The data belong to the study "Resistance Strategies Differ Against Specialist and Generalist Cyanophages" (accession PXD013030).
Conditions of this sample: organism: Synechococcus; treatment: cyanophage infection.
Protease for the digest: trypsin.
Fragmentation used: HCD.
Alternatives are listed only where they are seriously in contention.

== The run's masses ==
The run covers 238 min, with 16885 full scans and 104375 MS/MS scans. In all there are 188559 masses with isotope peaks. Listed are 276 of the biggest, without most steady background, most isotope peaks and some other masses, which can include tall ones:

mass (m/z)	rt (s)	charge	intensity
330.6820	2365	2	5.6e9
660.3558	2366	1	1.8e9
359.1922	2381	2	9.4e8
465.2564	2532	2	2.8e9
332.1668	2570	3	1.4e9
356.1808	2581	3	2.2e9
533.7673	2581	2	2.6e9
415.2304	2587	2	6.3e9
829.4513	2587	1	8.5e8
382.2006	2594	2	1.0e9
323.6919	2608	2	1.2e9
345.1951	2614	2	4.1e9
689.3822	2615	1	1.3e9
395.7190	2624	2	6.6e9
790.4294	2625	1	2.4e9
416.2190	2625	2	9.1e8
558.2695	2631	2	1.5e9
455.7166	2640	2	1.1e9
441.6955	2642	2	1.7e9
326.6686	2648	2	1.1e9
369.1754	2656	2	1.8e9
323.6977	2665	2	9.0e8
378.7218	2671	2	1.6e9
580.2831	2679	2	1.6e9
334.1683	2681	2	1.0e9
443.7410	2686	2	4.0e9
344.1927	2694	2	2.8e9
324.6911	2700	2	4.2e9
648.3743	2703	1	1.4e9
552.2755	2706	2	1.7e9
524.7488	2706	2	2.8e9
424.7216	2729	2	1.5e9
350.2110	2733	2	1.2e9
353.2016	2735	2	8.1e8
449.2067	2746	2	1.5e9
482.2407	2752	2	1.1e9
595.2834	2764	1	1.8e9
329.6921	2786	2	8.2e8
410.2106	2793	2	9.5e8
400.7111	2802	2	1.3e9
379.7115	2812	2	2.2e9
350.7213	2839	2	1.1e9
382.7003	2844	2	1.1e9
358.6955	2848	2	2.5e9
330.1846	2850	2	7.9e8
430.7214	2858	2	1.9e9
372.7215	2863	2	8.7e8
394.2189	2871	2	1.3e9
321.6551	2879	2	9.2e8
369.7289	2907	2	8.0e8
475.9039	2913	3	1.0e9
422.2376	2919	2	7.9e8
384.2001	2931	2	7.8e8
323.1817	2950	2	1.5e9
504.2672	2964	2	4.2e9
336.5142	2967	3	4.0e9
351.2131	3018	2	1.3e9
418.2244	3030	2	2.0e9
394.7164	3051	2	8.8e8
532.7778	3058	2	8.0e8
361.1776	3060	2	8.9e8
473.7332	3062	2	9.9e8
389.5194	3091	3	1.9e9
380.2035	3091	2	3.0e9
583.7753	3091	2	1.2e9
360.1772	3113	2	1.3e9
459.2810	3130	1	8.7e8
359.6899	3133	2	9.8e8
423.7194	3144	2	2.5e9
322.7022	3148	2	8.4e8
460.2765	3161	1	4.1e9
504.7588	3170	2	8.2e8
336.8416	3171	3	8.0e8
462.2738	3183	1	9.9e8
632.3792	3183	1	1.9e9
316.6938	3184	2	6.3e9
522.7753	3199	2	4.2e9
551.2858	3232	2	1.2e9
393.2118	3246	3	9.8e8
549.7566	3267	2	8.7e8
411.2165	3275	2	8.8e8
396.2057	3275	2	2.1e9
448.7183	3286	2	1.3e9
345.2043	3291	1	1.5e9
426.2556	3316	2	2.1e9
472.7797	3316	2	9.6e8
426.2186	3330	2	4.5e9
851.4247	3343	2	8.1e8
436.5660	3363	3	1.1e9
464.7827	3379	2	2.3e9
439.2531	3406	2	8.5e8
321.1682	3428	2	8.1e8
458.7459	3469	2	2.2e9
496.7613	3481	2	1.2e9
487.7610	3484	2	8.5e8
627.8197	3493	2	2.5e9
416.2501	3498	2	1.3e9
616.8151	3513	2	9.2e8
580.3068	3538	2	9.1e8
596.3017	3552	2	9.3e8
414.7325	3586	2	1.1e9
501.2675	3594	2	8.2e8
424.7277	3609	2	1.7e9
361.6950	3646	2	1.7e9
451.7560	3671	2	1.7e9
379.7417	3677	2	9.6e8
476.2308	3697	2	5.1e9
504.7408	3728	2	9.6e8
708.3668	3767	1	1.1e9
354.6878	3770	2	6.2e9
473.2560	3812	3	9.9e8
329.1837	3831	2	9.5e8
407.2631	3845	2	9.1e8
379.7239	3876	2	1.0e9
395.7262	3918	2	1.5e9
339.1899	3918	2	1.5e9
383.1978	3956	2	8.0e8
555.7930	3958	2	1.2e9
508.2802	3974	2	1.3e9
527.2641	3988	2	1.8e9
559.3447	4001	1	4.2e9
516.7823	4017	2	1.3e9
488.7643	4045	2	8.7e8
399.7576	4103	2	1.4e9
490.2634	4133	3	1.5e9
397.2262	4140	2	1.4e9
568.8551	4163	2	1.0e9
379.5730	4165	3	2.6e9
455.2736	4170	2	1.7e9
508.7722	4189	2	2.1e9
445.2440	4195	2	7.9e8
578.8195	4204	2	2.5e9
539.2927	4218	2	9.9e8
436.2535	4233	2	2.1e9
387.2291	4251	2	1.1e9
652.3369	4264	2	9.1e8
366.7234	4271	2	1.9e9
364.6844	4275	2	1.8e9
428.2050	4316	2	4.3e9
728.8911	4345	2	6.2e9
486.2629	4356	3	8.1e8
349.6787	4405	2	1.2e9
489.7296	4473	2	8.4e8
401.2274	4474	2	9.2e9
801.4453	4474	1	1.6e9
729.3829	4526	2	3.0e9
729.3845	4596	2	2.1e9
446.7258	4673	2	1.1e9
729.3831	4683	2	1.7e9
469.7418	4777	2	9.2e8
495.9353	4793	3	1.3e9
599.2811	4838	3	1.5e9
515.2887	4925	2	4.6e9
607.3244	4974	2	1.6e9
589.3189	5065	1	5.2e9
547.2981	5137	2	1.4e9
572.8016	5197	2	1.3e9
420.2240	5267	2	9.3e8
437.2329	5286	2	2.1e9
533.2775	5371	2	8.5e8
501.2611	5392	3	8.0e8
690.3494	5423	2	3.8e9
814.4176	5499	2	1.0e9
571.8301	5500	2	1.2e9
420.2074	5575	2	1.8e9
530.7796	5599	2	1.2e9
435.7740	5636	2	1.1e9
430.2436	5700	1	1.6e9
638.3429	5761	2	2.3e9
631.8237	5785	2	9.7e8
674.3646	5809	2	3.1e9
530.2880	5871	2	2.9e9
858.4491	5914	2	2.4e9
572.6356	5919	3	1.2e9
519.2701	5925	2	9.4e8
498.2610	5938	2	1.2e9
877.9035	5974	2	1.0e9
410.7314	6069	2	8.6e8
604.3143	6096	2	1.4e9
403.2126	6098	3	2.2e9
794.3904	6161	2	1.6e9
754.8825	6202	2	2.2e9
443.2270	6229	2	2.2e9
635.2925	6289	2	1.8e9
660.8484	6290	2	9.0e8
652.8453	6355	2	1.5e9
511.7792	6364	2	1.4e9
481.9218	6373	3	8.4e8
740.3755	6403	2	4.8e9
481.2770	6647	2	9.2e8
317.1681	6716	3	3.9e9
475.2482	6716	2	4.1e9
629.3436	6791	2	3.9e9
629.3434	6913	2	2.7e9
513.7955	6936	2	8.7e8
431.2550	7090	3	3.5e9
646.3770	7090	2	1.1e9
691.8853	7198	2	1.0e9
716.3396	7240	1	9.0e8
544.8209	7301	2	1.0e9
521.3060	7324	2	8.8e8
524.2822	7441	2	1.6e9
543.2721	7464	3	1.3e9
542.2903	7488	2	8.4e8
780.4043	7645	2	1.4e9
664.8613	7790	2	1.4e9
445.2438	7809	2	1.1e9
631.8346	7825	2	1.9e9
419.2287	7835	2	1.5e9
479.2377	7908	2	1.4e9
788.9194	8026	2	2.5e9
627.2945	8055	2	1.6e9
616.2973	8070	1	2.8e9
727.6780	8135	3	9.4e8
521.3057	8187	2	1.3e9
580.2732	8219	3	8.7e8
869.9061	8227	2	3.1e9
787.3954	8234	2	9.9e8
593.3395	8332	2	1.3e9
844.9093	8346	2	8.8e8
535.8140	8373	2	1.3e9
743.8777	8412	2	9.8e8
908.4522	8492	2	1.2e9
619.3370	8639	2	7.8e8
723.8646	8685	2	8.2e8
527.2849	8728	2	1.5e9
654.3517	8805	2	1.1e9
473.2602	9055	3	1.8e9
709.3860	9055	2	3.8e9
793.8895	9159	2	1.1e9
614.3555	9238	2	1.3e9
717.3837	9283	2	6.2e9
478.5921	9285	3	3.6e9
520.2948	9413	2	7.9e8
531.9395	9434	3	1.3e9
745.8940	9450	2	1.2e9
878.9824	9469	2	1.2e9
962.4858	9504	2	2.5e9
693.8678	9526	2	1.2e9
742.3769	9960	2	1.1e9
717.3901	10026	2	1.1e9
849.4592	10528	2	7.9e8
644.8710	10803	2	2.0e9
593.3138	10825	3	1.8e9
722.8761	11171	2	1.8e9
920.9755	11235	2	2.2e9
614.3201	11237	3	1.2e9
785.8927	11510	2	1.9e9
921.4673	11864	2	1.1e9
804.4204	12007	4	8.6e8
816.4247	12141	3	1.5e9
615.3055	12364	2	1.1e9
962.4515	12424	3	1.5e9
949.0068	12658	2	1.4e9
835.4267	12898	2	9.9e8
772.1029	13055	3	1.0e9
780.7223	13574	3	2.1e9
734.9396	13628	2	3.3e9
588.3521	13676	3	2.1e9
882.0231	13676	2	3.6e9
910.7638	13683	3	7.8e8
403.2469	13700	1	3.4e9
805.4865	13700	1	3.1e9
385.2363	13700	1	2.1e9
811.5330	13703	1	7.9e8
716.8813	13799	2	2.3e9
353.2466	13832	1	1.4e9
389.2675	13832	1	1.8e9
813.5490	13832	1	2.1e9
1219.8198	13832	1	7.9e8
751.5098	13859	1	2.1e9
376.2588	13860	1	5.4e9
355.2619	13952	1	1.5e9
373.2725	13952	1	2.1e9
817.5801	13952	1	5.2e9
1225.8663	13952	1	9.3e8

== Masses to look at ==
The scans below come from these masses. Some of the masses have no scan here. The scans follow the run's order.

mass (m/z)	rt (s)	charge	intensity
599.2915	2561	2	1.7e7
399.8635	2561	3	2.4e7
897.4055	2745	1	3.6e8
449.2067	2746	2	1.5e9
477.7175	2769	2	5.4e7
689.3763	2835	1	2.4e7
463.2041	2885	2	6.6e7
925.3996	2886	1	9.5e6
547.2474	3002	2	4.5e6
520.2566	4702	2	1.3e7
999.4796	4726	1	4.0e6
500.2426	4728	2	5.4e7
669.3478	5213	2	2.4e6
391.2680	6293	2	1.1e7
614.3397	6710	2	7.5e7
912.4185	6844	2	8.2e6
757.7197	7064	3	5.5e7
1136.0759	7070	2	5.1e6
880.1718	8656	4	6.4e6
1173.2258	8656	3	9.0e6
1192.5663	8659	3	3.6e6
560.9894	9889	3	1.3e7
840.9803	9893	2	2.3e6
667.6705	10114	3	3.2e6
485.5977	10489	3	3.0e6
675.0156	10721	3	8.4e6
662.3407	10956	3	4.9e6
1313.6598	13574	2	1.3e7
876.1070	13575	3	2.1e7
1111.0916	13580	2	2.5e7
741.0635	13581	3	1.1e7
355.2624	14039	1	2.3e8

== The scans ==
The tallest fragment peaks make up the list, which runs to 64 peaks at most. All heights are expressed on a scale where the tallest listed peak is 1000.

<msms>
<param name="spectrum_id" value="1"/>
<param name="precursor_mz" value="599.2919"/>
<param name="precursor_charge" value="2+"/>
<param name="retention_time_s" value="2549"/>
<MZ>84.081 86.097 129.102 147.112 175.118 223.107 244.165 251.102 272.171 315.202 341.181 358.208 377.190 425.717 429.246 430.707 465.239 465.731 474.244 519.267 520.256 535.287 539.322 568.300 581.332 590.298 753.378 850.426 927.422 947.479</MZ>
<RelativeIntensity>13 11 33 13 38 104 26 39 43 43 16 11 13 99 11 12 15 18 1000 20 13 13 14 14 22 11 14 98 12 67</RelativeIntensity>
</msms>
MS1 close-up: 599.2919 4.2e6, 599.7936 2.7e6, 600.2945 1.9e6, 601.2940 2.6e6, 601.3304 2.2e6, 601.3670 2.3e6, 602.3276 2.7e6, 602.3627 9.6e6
Possible sequences:
#1 SYPPGQHGQAR - near certain, 99%
Ion assignments: y1 = 175.12 | a2 = 223.11 | b2 = 251.10 | y7^2 = 377.19 | y8^2 = 425.72 | y9-NH3^2 = 465.73 | y9^2 = 474.24 | y5 = 568.30 | y7 = 753.38 | y8 = 850.43 | y9 = 947.48

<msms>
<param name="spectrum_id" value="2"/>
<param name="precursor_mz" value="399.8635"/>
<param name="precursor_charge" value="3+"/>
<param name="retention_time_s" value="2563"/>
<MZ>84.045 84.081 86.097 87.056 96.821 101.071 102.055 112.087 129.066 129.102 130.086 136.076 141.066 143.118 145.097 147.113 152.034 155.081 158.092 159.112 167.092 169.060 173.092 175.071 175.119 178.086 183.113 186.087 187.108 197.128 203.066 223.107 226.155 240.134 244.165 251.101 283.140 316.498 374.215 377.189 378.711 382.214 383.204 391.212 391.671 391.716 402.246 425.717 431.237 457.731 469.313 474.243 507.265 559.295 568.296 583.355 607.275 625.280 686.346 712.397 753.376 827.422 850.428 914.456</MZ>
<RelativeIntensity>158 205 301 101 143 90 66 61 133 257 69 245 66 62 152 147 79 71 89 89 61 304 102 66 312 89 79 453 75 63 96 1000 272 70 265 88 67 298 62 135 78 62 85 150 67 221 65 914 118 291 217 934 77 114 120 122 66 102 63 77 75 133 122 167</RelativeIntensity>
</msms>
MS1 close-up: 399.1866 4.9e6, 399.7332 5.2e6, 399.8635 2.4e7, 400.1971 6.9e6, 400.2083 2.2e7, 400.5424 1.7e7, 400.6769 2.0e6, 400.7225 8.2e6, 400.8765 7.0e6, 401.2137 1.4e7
Same neutral mass as scan 1, at another charge and at about the same time. Recurring here: that scan's b2, y1, y5, y7, y7^2, y8, y8^2 and y9^2.
Possible sequences:
#1 SYPPGQHGQAR - near certain, 99%
Ion assignments: immonium Q-NH3 = 84.05 | immonium Q = 101.07 | immonium R-NH3 = 112.09 | immonium Y = 136.08 | y1-NH3 = 158.09 | y1 = 175.12 | a2 = 223.11 | b2 = 251.10 | internal PGQ = 283.14 | y9^3 = 316.50 | y3 = 374.22 | y7^2 = 377.19 | y8^2 = 425.72 | y4 = 431.24 | y9^2 = 474.24 | y5 = 568.30 | y7 = 753.38 | y8 = 850.43
Probably co-isolated: GQVSDENPKPK, 3+, precursor 400.21. Ions: y1 = 147.11 | b2 = 186.09 | y2 = 244.17 | y4 = 469.31 | y5 = 583.36 | y6 = 712.40 | y7 = 827.42 | y8 = 914.46

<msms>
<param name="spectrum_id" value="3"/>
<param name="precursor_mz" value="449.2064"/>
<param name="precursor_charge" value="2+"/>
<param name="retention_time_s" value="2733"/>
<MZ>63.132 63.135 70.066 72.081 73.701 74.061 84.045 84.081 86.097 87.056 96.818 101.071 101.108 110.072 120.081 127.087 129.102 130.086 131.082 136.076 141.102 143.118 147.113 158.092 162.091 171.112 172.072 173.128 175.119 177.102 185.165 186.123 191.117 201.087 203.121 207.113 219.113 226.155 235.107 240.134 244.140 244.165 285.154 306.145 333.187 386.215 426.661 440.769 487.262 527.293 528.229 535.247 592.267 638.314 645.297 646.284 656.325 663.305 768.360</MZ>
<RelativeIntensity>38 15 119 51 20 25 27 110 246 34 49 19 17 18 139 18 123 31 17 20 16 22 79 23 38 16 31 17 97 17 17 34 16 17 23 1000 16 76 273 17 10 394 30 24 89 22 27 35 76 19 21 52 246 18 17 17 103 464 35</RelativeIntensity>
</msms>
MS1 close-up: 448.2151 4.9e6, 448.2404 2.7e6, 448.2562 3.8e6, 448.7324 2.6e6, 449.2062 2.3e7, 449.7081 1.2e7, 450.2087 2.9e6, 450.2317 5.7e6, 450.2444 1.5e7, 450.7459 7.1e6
Possible sequences:
#1 SFAGSDSAR - near certain, 98%
Ion assignments: immonium F = 120.08 | y1-NH3 = 158.09 | y1 = 175.12 | internal FA-CO = 191.12 | a2 = 207.11 | internal FA = 219.11 | b2 = 235.11 | b3 = 306.15 | y3 = 333.19 | y5 = 535.25 | y6 = 592.27 | y7-H2O = 645.30 | y7-NH3 = 646.28 | y7 = 663.31

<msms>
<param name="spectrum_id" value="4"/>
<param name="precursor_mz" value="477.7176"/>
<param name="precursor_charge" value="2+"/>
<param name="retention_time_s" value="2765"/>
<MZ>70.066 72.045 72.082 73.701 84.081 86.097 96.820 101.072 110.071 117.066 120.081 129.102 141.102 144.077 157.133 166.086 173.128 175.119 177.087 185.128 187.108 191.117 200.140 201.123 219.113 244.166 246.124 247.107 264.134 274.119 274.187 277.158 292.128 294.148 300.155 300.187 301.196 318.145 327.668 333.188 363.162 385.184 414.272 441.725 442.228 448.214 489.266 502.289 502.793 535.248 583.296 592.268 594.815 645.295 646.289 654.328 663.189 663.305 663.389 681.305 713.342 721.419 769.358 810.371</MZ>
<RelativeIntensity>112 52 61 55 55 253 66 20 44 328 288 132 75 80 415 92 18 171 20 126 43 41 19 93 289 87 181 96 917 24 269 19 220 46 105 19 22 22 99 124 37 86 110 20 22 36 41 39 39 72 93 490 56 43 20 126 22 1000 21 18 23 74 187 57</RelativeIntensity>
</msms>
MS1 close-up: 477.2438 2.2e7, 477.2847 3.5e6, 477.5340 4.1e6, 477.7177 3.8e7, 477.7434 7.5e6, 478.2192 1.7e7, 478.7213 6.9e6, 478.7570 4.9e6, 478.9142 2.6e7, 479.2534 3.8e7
Against scan 3, the neutral mass is about 57.02 Da heavier. The peaks in common include that scan's y1, y3, y5, y6 and y7. Moved by the same mass: that scan's b2 to 292.13, b3 to 363.16.
Possible sequences:
#1 [Carbamidomethyl]-SFAGSDSAR - likely, 75%
Ion assignments: a1 = 117.07 | immonium F = 120.08 | y1 = 175.12 | internal FA-CO = 191.12 | internal FA = 219.11 | a2 = 264.13 | b2-H2O = 274.12 | b2 = 292.13 | y3 = 333.19 | b3 = 363.16 | y4 = 448.21 | y5 = 535.25 | y6 = 592.27 | y7-H2O = 645.30 | y7 = 663.31 | y8 = 810.37

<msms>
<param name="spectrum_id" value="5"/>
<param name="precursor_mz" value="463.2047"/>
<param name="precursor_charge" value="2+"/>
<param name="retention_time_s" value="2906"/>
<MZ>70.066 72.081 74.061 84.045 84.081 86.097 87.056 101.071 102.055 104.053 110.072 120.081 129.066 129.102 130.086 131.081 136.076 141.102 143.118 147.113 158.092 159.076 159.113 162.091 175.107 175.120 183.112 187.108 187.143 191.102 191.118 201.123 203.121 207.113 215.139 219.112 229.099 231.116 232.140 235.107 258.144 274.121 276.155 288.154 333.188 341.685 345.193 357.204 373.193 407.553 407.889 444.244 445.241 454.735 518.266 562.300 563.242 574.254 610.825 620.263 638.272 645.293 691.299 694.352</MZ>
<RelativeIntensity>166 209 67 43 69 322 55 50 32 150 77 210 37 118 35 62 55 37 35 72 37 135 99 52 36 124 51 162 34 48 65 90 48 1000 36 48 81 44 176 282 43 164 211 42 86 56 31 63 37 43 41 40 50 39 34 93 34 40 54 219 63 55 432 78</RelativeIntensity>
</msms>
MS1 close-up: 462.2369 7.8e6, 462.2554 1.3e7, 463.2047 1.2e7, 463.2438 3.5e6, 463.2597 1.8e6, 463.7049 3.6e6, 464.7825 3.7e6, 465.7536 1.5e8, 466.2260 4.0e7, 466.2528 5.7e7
Compared with scan 3, this peptide measures about 28.00 Da heavier. Shared peaks include that scan's b2, y1 and y3. Moved by the same mass: scan 3's y5 to 563.24, y6 to 620.26, y7 to 691.30.
Possible sequences:
#1 SFAGS[Formyl]DSAR - very likely, 85%
Ion assignments: immonium F = 120.08 | y1-NH3 = 158.09 | y1 = 175.12 | a2 = 207.11 | b2 = 235.11 | y3 = 333.19 | y5 = 563.24 | y6 = 620.26 | y7 = 691.30

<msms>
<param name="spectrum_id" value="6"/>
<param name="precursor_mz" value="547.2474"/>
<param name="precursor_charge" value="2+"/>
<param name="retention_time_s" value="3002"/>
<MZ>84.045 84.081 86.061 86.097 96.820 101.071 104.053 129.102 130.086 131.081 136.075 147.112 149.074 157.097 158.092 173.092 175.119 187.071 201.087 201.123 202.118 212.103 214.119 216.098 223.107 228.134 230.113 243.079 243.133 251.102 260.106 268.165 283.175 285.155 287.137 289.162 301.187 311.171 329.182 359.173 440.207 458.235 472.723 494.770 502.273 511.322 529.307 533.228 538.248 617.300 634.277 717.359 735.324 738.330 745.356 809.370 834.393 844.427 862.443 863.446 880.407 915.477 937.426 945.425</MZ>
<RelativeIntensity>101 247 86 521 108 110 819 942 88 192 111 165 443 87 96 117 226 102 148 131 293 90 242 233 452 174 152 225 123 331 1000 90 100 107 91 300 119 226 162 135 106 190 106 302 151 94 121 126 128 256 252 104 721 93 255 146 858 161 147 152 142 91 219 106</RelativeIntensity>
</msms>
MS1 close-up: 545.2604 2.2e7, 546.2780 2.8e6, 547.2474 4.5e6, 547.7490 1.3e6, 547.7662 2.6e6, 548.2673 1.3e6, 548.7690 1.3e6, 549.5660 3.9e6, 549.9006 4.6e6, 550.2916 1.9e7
Possible sequences:
#1 MQVTTEDGGR - very likely, 90%
Ion assignments: immonium E-H2O = 84.05 | immonium Q = 101.07 | immonium M = 104.05 | y1-NH3 = 158.09 | y1 = 175.12 | b2-NH3 = 243.08 | b2 = 260.11 | y3 = 289.16 | internal QVT-H2O = 311.17 | internal QVT = 329.18 | b3 = 359.17 | y9-H2O^2 = 472.72 | y5 = 533.23 | precursor-H2O^2 = 538.25 | y6 = 634.28 | y7 = 735.32 | y8 = 834.39 | y9-NH3 = 945.43

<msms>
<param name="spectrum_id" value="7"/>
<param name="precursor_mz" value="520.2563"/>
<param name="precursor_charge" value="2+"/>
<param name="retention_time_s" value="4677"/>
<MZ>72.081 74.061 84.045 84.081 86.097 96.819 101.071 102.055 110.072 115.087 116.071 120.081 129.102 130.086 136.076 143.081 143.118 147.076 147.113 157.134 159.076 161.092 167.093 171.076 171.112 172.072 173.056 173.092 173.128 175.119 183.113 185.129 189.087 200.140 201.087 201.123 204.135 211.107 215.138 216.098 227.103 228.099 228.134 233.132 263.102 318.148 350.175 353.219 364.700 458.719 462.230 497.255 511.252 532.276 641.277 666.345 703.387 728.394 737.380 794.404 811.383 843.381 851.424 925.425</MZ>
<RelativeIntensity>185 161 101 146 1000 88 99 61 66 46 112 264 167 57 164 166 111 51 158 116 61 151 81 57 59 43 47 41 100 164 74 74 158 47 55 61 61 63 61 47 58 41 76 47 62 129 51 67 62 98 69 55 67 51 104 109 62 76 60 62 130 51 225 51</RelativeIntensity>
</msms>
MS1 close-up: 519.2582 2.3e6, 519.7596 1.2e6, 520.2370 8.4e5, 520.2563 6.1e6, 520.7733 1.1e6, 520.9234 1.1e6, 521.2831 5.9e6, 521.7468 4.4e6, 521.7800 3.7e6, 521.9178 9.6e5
Possible sequences:
#1 STGGAGSDFLK - near certain, 99%
Ion assignments: immonium T = 74.06 | immonium K-NH3 = 84.08 | immonium L/I = 86.10 | immonium F = 120.08 | y1-H2O = 129.10 | y1-NH3 = 130.09 | y1 = 147.11 | a2 = 161.09 | b2-H2O = 171.08 | b2 = 189.09 | internal TGG = 216.10 | b3-H2O = 228.10 | precursor-H2O^2 = 511.25 | y6 = 666.35 | y7 = 737.38 | y8 = 794.40 | y9 = 851.42

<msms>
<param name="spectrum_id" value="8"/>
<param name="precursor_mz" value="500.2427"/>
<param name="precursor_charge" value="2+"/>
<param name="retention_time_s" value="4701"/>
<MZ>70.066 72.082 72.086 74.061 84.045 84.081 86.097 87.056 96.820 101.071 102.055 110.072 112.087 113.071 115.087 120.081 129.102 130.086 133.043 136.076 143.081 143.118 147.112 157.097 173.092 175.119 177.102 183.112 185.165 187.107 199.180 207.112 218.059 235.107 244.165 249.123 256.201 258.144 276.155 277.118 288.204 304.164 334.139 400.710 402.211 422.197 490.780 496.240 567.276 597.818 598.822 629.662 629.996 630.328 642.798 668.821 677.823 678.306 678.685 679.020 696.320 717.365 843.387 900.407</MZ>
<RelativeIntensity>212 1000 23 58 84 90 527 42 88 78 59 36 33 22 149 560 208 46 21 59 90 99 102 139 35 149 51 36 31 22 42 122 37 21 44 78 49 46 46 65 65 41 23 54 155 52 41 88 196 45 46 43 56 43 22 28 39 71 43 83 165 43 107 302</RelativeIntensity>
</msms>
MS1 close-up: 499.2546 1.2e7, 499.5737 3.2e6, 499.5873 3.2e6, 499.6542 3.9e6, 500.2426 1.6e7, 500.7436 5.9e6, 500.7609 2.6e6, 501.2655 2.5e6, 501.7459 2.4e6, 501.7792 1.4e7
Possible sequences:
#1 VGFEAGYEK - near certain, 99%
Ion assignments: immonium V = 72.08 | immonium E-H2O = 84.05 | immonium K-NH3 = 84.08 | immonium E = 102.06 | immonium F = 120.08 | a2 = 129.10 | y1-NH3 = 130.09 | immonium Y = 136.08 | y1 = 147.11 | b2 = 157.10 | internal FE-CO = 249.12 | y2-H2O = 258.14 | y2 = 276.16 | internal FE = 277.12 | b3 = 304.16 | internal GFE = 334.14 | y7^2 = 422.20 | y4 = 496.24 | y5 = 567.28 | y6-H2O = 678.31 | y6 = 696.32 | y7 = 843.39 | y8 = 900.41

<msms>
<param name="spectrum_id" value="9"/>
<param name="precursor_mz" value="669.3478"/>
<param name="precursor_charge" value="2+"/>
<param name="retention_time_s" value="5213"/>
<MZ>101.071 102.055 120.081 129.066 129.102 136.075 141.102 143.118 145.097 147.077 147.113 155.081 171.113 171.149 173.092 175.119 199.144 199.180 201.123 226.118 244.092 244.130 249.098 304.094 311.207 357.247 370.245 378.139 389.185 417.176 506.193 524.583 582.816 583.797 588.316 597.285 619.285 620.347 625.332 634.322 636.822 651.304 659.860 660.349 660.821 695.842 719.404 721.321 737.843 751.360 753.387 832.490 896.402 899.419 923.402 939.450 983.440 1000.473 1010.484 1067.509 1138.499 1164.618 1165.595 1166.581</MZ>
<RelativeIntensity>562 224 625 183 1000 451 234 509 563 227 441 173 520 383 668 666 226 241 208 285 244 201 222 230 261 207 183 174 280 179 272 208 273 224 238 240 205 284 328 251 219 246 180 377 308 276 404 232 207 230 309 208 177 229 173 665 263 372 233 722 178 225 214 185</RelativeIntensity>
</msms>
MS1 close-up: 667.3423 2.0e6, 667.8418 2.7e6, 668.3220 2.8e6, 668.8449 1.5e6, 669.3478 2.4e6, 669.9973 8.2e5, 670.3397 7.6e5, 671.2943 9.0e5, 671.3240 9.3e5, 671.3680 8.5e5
Possible sequences:
#1 [Gln->pyro-Glu]-QHEQLVSTASVR - very likely, 90%
Ion assignments: immonium Q = 101.07 | immonium E = 102.06 | y1 = 175.12 | b2 = 249.10 | b3 = 378.14 | b4 = 506.19 | b5 = 619.29 | precursor-H2O^2 = 660.35 | precursor-NH3^2 = 660.82 | y7 = 719.40 | y8 = 832.49

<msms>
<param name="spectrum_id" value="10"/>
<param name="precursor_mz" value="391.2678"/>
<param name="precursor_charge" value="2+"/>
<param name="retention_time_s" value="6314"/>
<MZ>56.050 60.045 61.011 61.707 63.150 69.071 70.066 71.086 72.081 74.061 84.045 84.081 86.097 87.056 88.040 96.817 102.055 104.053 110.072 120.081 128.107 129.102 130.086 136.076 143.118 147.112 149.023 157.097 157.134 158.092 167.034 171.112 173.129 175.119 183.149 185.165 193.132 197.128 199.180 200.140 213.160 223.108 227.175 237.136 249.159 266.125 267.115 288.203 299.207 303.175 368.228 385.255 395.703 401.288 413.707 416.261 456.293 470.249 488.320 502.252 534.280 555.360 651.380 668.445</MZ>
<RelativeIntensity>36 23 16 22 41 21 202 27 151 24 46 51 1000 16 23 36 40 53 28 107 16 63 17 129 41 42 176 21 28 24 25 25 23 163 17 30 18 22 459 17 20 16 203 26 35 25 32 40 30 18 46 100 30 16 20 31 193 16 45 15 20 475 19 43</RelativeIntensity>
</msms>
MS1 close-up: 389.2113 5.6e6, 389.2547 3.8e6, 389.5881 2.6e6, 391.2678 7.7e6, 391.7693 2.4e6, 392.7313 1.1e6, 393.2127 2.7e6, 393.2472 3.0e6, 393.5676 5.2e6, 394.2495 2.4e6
Possible sequences:
#1 LLVAPLR - near certain, 99%
Ion assignments: immonium P = 70.07 | immonium V = 72.08 | immonium L/I = 86.10 | internal VA-CO = 143.12 | y1-NH3 = 158.09 | internal VA = 171.11 | y1 = 175.12 | internal LV-CO = 185.17 | a2 = 199.18 | internal LV = 213.16 | b2 = 227.18 | y2 = 288.20 | y3-NH3 = 368.23 | y3 = 385.26 | y4 = 456.29 | y5 = 555.36 | y6 = 668.45

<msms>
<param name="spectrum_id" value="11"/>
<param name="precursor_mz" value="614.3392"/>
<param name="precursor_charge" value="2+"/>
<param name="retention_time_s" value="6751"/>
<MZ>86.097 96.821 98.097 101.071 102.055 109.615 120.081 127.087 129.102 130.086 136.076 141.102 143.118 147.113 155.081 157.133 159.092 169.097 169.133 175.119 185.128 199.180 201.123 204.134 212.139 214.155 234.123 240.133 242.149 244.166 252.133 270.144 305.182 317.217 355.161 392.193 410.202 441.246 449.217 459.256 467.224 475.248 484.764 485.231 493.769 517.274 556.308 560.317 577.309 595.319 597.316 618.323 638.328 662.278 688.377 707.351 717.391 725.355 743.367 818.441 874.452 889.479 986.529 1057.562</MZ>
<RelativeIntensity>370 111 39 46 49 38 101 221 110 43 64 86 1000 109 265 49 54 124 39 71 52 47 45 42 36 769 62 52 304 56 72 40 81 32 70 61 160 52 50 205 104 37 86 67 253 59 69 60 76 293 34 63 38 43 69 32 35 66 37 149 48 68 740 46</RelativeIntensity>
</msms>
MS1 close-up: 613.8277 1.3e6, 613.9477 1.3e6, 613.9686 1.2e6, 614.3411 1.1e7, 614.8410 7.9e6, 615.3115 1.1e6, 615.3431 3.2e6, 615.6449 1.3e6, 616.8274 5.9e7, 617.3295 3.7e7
Possible sequences: unidentified

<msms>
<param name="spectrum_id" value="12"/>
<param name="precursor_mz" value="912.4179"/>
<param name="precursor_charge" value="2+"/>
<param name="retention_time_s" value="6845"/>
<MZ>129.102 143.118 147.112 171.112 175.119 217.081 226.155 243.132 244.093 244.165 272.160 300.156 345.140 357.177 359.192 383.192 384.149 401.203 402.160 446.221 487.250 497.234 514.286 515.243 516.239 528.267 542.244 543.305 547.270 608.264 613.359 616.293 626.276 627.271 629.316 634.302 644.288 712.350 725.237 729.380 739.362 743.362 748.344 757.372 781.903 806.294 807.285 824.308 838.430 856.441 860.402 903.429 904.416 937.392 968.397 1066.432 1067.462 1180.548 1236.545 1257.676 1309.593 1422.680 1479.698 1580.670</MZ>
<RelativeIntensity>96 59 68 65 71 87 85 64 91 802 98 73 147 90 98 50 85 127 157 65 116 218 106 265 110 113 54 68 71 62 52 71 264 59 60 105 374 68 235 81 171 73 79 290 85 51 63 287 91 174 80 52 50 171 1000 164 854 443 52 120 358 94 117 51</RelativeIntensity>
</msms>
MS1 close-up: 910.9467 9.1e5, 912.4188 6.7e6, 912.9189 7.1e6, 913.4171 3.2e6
Possible sequences: unidentified

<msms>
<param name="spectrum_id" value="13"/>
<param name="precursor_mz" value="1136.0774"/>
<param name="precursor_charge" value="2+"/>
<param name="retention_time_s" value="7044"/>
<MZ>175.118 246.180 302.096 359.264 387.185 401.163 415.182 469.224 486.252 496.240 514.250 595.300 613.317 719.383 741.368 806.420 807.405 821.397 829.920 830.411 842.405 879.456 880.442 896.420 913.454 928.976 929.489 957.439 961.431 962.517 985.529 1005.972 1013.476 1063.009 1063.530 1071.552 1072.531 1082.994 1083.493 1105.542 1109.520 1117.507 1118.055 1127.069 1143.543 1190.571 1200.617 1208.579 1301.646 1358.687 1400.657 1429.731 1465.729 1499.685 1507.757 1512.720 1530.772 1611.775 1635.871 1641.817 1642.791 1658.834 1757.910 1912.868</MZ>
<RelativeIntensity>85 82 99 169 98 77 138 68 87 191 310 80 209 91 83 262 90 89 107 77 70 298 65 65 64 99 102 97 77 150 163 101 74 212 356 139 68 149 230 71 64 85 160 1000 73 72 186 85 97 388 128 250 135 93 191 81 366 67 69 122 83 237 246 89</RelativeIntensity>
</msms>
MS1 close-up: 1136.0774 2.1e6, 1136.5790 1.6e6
Possible sequences:
#1 EGDLVVQTAGTHTGVSGSTDLVK - near certain, 99%
Ion assignments: y2 = 246.18 | b3 = 302.10 | y3 = 359.26 | a4 = 387.19 | b4 = 415.18 | a5 = 486.25 | b5-H2O = 496.24 | b5 = 514.25 | b6-H2O = 595.30 | b6 = 613.32 | y7 = 719.38 | b7 = 741.37 | y8 = 806.42 | y17-NH3^2 = 821.40 | y17^2 = 829.92 | y18^2 = 879.46 | b9-NH3 = 896.42 | b9 = 913.45 | y19^2 = 928.98 | y10 = 962.52 | y20^2 = 985.53 | b21^2 = 1013.48 | b22^2 = 1063.01 | b11 = 1071.55 | precursor-H2O^2 = 1127.07 | b12-H2O = 1190.57 | y12 = 1200.62 | b12 = 1208.58 | y13 = 1301.65 | y14 = 1358.69 | y15 = 1429.73 | b15 = 1465.73 | y16 = 1530.77 | y17-NH3 = 1641.82 | y17 = 1658.83 | y18 = 1757.91 | b20 = 1912.87

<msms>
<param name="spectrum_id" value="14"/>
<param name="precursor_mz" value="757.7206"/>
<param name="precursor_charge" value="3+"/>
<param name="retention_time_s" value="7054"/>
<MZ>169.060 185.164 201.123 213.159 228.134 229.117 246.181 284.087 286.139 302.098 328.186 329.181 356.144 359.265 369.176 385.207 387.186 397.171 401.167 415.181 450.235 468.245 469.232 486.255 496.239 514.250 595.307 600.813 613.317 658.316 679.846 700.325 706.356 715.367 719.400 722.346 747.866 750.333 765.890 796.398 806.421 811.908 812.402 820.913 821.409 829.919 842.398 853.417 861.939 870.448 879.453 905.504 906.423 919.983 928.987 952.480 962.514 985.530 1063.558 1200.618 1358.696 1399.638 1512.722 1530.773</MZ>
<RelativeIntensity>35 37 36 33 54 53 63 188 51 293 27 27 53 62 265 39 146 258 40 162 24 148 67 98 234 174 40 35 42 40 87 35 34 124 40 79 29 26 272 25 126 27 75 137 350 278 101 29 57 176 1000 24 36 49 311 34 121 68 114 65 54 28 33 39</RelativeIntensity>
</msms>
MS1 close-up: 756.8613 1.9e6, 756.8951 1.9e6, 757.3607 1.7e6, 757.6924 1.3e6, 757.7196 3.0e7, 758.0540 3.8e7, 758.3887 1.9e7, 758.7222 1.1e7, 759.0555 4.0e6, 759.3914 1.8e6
Same neutral mass as scan 13, at another charge and at about the same time. The peaks in common include scan 13's y10, y12, y14, y16, y17^2, y18^2, y19^2 and y20^2.
Possible sequences:
#1 EGDLVVQTAGTHTGVSGSTDLVK - near certain, 99%
Ion assignments: b2-H2O = 169.06 | internal LV-CO = 185.16 | internal DL-CO = 201.12 | internal LV = 213.16 | internal VQ = 228.13 | internal DL = 229.12 | y2 = 246.18 | b3-H2O = 284.09 | internal GDL = 286.14 | b3 = 302.10 | internal DLV = 328.19 | internal VQT = 329.18 | y3 = 359.27 | internal GDLV = 385.21 | a4 = 387.19 | b4-H2O = 397.17 | b4 = 415.18 | a5 = 486.26 | b5-H2O = 496.24 | b5 = 514.25 | b6-H2O = 595.31 | y12^2 = 600.81 | b6 = 613.32 | y14^2 = 679.85 | y15-H2O^2 = 706.36 | y15^2 = 715.37 | y16^2 = 765.89 | y8 = 806.42 | y17-H2O^2 = 820.91 | y17-NH3^2 = 821.41 | y17^2 = 829.92 | y18-H2O^2 = 870.45 | y18^2 = 879.45 | y19-H2O^2 = 919.98 | y19^2 = 928.99 | b10-H2O = 952.48 | y10 = 962.51 | y20^2 = 985.53 | y11 = 1063.56 | y12 = 1200.62 | y14 = 1358.70 | y16 = 1530.77

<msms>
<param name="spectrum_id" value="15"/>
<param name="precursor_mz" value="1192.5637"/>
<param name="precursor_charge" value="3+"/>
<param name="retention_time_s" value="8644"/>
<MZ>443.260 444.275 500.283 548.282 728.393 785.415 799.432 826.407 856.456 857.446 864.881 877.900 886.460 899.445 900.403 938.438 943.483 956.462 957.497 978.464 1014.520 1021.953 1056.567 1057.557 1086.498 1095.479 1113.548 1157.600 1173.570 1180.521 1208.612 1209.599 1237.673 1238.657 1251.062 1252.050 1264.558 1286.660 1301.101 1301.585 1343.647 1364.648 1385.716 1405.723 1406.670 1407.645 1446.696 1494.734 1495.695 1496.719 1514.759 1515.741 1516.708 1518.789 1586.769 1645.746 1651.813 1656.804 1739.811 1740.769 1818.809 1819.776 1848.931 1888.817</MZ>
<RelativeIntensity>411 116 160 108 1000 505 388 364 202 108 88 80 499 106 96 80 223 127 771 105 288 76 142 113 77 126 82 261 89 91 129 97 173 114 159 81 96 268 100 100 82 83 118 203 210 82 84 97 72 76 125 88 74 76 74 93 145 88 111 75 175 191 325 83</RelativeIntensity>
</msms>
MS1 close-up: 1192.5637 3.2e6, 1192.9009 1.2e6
Possible sequences: not identified

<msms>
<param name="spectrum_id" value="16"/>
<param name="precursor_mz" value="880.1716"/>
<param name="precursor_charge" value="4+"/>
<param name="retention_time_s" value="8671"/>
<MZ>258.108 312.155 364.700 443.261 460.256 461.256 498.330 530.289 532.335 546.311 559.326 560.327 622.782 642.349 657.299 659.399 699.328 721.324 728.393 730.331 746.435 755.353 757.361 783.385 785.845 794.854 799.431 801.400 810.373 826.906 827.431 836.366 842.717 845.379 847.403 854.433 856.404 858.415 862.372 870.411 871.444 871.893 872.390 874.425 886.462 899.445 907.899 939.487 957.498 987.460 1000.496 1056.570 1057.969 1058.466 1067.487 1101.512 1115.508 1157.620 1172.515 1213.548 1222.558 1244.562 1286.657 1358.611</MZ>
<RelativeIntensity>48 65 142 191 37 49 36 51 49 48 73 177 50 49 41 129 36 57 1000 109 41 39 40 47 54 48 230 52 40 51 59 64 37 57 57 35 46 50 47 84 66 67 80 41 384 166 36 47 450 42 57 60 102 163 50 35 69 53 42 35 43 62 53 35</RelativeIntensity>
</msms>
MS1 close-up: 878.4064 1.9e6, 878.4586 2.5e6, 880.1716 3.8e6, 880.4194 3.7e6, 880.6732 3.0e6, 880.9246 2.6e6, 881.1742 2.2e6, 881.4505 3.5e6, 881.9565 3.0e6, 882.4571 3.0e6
Possible sequences:
#1 AADPKDTTVTDENTETAATAEVETVASAPTSPAQK - near certain, 99%
Ion assignments: b3 = 258.11 | y7^2 = 364.70 | y4 = 443.26 | y5 = 530.29 | b12^2 = 622.78 | internal PKDTTV = 642.35 | b7 = 699.33 | b14-H2O^2 = 721.32 | y7 = 728.39 | b14^2 = 730.33 | b15-H2O^2 = 785.85 | b15^2 = 794.85 | y8 = 799.43 | b16-H2O^2 = 836.37 | b16^2 = 845.38 | b17-H2O^2 = 871.89 | b17-NH3^2 = 872.39 | y9 = 886.46 | b9 = 899.45 | b18-NH3^2 = 907.90 | y10-H2O = 939.49 | y10 = 957.50 | b10 = 1000.50 | y11 = 1056.57 | b21-H2O^2 = 1057.97 | b21-NH3^2 = 1058.47 | b11 = 1115.51 | y12 = 1157.62 | b23-NH3^2 = 1172.52 | b24-H2O^2 = 1222.56 | b12 = 1244.56 | y13 = 1286.66 | b13 = 1358.61

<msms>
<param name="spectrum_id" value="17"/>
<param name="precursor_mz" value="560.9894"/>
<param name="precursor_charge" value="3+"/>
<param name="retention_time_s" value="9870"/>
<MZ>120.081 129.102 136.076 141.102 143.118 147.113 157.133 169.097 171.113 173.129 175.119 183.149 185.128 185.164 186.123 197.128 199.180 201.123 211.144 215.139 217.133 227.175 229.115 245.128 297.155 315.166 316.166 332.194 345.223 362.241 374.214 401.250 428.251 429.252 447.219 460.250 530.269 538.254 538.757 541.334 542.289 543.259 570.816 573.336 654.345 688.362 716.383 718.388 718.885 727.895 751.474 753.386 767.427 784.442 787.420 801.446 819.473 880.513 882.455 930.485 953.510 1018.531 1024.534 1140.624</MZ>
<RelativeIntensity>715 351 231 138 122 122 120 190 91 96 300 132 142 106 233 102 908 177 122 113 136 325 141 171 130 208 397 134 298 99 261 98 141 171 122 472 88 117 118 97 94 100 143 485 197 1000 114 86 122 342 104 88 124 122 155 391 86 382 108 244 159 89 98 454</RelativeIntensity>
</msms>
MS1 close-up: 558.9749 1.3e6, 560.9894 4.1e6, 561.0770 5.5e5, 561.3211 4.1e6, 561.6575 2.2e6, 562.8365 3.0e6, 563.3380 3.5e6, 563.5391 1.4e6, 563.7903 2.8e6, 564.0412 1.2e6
Possible sequences:
#1 LLGKEPLEIDLDVAR - near certain, 99%
Ion assignments: internal LG-CO = 143.12 | internal LG = 171.11 | y1 = 175.12 | internal PL-CO = 183.15 | internal GK = 186.12 | a2 = 199.18 | internal PL = 211.14 | b2 = 227.18 | internal GKE-H2O = 297.16 | internal GKE = 315.17 | y3 = 345.22 | internal LGKE = 428.25 | y4 = 460.25 | b5 = 541.33 | y10^2 = 570.82 | y5 = 573.34 | y6 = 688.36 | y13-H2O^2 = 718.89 | y13^2 = 727.90 | b7 = 751.47 | y14^2 = 784.44 | y7 = 801.45 | b8 = 880.51 | y8 = 930.49 | y10 = 1140.62

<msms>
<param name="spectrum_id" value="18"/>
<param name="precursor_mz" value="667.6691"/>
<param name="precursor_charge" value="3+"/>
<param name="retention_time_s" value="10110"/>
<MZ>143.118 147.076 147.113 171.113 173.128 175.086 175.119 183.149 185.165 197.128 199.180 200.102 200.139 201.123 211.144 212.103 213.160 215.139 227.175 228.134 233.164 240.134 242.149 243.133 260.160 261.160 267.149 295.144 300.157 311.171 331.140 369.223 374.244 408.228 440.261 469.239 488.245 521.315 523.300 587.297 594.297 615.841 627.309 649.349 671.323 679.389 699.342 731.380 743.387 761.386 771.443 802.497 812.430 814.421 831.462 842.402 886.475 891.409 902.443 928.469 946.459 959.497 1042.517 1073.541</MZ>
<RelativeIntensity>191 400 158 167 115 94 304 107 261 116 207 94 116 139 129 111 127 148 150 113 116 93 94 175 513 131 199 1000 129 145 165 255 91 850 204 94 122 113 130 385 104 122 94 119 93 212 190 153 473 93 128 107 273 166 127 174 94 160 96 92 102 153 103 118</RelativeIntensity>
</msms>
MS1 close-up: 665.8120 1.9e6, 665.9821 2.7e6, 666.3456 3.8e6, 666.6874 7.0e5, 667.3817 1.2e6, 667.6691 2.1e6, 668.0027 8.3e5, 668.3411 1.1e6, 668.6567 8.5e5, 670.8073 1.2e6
Possible sequences:
#1 YGHLDLLFNNAGVM[Oxidation]APPR - near certain, 99%
Ion assignments: y1 = 175.12 | internal AGV = 228.13 | y3 = 369.22 | internal LLF = 374.24 | y4 = 440.26 | y5-CH4SO = 523.30 | y5 = 587.30 | b10^2 = 594.30 | y7-CH4SO = 679.39 | b6 = 699.34 | y7 = 743.39 | b7 = 812.43 | y8 = 814.42 | y9 = 928.47 | b8 = 959.50 | y10 = 1042.52 | b9 = 1073.54

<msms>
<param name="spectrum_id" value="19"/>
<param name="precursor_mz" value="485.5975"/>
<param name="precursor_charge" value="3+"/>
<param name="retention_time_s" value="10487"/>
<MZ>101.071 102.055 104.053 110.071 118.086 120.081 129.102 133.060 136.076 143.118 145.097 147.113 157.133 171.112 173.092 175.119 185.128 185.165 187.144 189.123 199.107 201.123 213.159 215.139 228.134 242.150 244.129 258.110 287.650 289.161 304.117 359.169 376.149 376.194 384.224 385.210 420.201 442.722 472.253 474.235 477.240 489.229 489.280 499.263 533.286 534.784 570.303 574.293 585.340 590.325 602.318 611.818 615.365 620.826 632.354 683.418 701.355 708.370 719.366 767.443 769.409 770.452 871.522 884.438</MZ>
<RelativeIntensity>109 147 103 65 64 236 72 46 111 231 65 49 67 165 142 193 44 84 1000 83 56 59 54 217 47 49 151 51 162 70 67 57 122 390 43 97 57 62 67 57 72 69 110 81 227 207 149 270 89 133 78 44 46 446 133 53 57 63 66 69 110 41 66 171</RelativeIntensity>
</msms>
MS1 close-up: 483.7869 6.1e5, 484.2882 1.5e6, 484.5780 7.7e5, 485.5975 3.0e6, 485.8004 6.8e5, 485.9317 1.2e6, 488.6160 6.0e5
Possible sequences:
#1 TLTAAIDHVLMNR - near certain, 99%
Ion assignments: immonium M = 104.05 | immonium H = 110.07 | internal TA-CO = 145.10 | internal AI-CO = 157.13 | internal TA = 173.09 | y1 = 175.12 | internal AI = 185.13 | internal VL-CO = 185.17 | a2 = 187.14 | internal VL = 213.16 | b2 = 215.14 | internal TAA = 244.13 | y2 = 289.16 | y6^2 = 385.21 | y3 = 420.20 | y7^2 = 442.72 | y8^2 = 499.26 | y4 = 533.29 | y9^2 = 534.78 | y10^2 = 570.30 | y11-H2O^2 = 611.82 | y11^2 = 620.83 | y5 = 632.35 | y6 = 769.41 | y7 = 884.44
Probably co-isolated: LPYDLMETISNR, 3+, precursor 484.58. Ions: y3 = 376.19 | y4 = 489.28 | y5 = 590.33 | b5 = 602.32 | y6 = 719.37

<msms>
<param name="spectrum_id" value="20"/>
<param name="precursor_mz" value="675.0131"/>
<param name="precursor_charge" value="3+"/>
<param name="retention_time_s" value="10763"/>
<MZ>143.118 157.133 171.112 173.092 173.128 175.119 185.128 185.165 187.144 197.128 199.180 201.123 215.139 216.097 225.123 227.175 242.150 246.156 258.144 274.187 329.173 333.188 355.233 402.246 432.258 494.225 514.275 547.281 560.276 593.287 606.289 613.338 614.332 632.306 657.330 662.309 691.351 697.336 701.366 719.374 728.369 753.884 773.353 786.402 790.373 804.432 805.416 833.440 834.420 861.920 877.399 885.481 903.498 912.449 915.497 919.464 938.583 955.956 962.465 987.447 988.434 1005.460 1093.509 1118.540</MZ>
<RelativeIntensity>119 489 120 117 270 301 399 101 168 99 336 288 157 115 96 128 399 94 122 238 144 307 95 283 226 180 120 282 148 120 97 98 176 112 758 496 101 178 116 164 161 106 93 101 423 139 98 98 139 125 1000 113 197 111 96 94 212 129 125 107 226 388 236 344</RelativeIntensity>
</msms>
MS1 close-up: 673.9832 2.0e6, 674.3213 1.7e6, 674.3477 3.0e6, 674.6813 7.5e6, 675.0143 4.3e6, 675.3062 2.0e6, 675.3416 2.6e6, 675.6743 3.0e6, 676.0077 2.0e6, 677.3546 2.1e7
Possible sequences:
#1 LIQAGFEAVTAETHFMTR at M+1 - long shot, 35%
Ion assignments: y1 = 175.12 | a2 = 199.18 | b2 = 227.18 | b3 = 355.23 | b6-NH3 = 613.34 | y11^2 = 632.31 | y9 = 1093.51

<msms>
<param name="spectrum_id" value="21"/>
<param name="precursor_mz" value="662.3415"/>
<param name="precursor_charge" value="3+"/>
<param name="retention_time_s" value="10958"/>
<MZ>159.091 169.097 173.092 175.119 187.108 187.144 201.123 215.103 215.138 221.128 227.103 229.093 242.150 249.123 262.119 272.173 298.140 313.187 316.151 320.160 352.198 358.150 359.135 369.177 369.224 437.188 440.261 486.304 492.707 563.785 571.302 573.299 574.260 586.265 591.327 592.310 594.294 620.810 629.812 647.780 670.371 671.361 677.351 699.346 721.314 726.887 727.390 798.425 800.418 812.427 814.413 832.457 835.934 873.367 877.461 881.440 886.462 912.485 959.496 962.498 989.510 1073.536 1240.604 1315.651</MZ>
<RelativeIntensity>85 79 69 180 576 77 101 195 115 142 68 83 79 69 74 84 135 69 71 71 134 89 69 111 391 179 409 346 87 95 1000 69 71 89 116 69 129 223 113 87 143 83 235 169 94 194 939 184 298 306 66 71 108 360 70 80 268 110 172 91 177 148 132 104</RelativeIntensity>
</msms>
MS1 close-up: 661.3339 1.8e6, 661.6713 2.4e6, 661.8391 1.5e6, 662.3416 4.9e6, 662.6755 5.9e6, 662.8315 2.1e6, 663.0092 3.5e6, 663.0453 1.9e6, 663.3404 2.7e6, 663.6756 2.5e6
Compared with scan 18, the neutral mass is about 15.98 Da lighter. Recurring here: that scan's b6, b7, b8, b9, b10^2, y1, y3 and y4. Moved by the same mass: scan 18's y5 to 571.30, y7 to 727.39, y8 to 798.43.
Possible sequences:
#1 YGHLDLLFNNAGVMAPPR - near certain, 99%
Ion assignments: internal AP = 169.10 | y1 = 175.12 | internal NN = 229.09 | internal FN = 262.12 | y2 = 272.17 | y3-NH3 = 352.20 | b3 = 358.15 | y3 = 369.22 | y4 = 440.26 | y5 = 571.30 | b5 = 586.27 | b10^2 = 594.29 | b11-H2O^2 = 620.81 | b11^2 = 629.81 | y6 = 670.37 | b6 = 699.35 | y7 = 727.39 | y8 = 798.43 | b7 = 812.43 | b8 = 959.50 | b9 = 1073.54 | b11-H2O = 1240.60 | b12 = 1315.65

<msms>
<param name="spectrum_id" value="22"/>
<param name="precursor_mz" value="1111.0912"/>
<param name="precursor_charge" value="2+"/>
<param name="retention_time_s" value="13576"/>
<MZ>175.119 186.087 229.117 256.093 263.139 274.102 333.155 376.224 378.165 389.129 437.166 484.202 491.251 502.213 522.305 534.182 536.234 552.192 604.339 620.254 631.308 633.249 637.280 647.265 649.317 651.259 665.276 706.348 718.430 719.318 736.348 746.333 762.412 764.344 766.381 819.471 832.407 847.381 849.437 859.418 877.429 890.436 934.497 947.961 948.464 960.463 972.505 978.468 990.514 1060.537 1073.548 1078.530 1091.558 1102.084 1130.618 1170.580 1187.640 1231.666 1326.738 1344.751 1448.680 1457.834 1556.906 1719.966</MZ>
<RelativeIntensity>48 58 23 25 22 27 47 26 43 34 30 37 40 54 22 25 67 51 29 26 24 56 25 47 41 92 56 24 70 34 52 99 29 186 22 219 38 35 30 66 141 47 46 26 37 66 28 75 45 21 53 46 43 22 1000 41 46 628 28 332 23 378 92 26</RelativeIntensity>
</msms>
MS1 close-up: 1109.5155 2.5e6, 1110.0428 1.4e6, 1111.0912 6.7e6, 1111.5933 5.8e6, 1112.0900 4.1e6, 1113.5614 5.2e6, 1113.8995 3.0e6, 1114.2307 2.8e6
Possible sequences:
#1 LDGTDYVLLTPVDTPVSLFR - near certain, 99%
Ion assignments: y1 = 175.12 | b2 = 229.12 | internal DGT-H2O = 256.09 | internal YV = 263.14 | internal DGT = 274.10 | internal YVL = 376.22 | internal DYV = 378.17 | internal DGTD = 389.13 | internal GTDY = 437.17 | b5-H2O = 484.20 | internal DYVL = 491.25 | b5 = 502.21 | y4 = 522.31 | y5-NH3 = 604.34 | a6 = 637.28 | b6-H2O = 647.27 | b6 = 665.28 | y6 = 718.43 | a7 = 736.35 | b7-H2O = 746.33 | b7 = 764.34 | y7 = 819.47 | a8 = 849.44 | b8-H2O = 859.42 | b8 = 877.43 | y8 = 934.50 | b9-H2O = 972.51 | b9 = 990.51 | b10-H2O = 1073.55 | b10 = 1091.56 | precursor-H2O^2 = 1102.08 | y10 = 1130.62 | y11 = 1231.67 | y12-H2O = 1326.74 | y12 = 1344.75 | y13 = 1457.83 | y14 = 1556.91 | y15 = 1719.97
Probably co-isolated: ELTGLFLEC[Carbamidomethyl]VVAPSFSPEAR, 2+, precursor 1111.56. Ions: y6 = 706.35 | y8 = 890.44 | y10 = 1060.54 | y13 = 1448.68

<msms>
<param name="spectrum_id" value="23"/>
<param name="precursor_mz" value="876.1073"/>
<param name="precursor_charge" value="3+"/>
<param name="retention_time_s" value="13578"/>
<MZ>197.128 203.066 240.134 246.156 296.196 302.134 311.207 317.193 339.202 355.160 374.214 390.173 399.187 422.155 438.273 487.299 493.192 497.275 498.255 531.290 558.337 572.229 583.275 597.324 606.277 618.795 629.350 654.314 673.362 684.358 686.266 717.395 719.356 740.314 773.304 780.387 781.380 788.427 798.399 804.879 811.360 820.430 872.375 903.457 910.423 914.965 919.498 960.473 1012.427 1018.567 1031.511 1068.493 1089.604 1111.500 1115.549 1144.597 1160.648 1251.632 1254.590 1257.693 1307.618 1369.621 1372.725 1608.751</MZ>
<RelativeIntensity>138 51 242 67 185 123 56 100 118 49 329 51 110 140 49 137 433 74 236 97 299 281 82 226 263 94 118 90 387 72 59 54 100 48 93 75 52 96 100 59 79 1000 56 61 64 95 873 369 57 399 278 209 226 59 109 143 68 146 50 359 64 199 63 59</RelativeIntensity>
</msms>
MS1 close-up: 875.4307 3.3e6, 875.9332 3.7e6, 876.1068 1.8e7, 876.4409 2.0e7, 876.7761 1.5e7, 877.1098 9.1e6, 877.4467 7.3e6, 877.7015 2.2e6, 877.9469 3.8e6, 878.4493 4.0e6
Possible sequences:
#1 SDVPVVSNPSSNADPAAVVFDAIGAAR - near certain, 99%
Ion assignments: internal VP = 197.13 | b2 = 203.07 | internal PAA = 240.13 | y2 = 246.16 | internal VPV = 296.20 | b3 = 302.13 | y3 = 317.19 | internal PAAV = 339.20 | internal ADPA = 355.16 | y4 = 374.21 | b4 = 399.19 | internal PAAVV = 438.27 | y5 = 487.30 | internal PVVSN = 497.28 | b5 = 498.26 | y6 = 558.34 | internal PSSNAD = 572.23 | b6 = 597.32 | y13^2 = 629.35 | y7 = 673.36 | b7 = 684.36 | b8-H2O = 780.39 | b8 = 798.40 | y8 = 820.43 | y19^2 = 914.97 | y9 = 919.50 | y10 = 1018.57 | y11 = 1089.60 | y12 = 1160.65 | b13 = 1254.59 | y13 = 1257.69 | b14 = 1369.62 | y14 = 1372.73 | b17 = 1608.75

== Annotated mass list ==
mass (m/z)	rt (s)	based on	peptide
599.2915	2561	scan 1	SYPPGQHGQAR
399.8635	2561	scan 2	SYPPGQHGQAR
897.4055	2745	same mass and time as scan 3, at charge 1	SFAGSDSAR
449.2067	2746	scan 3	SFAGSDSAR
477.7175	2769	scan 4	[Carbamidomethyl]-SFAGSDSAR (uncertain)
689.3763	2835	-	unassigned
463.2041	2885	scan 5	SFAGS[Formyl]DSAR
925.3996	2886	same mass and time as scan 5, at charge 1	SFAGS[Formyl]DSAR
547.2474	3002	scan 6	MQVTTEDGGR
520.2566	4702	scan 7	STGGAGSDFLK
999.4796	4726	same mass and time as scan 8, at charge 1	VGFEAGYEK
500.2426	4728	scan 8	VGFEAGYEK
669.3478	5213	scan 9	[Gln->pyro-Glu]-QHEQLVSTASVR
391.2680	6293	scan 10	LLVAPLR
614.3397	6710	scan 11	unassigned
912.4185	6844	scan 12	unassigned
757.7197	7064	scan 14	EGDLVVQTAGTHTGVSGSTDLVK
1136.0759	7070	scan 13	EGDLVVQTAGTHTGVSGSTDLVK
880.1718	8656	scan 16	AADPKDTTVTDENTETAATAEVETVASAPTSPAQK
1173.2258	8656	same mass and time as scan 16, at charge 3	AADPKDTTVTDENTETAATAEVETVASAPTSPAQK
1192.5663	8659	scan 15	unassigned
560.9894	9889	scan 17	LLGKEPLEIDLDVAR
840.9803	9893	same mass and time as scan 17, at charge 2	LLGKEPLEIDLDVAR
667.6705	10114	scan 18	YGHLDLLFNNAGVM[Oxidation]APPR
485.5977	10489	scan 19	TLTAAIDHVLMNR
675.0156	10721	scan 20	LIQAGFEAVTAETHFMTR at M+1 (only a guess)
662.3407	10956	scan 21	YGHLDLLFNNAGVMAPPR
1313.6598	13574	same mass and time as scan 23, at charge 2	SDVPVVSNPSSNADPAAVVFDAIGAAR
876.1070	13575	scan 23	SDVPVVSNPSSNADPAAVVFDAIGAAR
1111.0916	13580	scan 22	LDGTDYVLLTPVDTPVSLFR
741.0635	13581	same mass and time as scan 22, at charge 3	LDGTDYVLLTPVDTPVSLFR
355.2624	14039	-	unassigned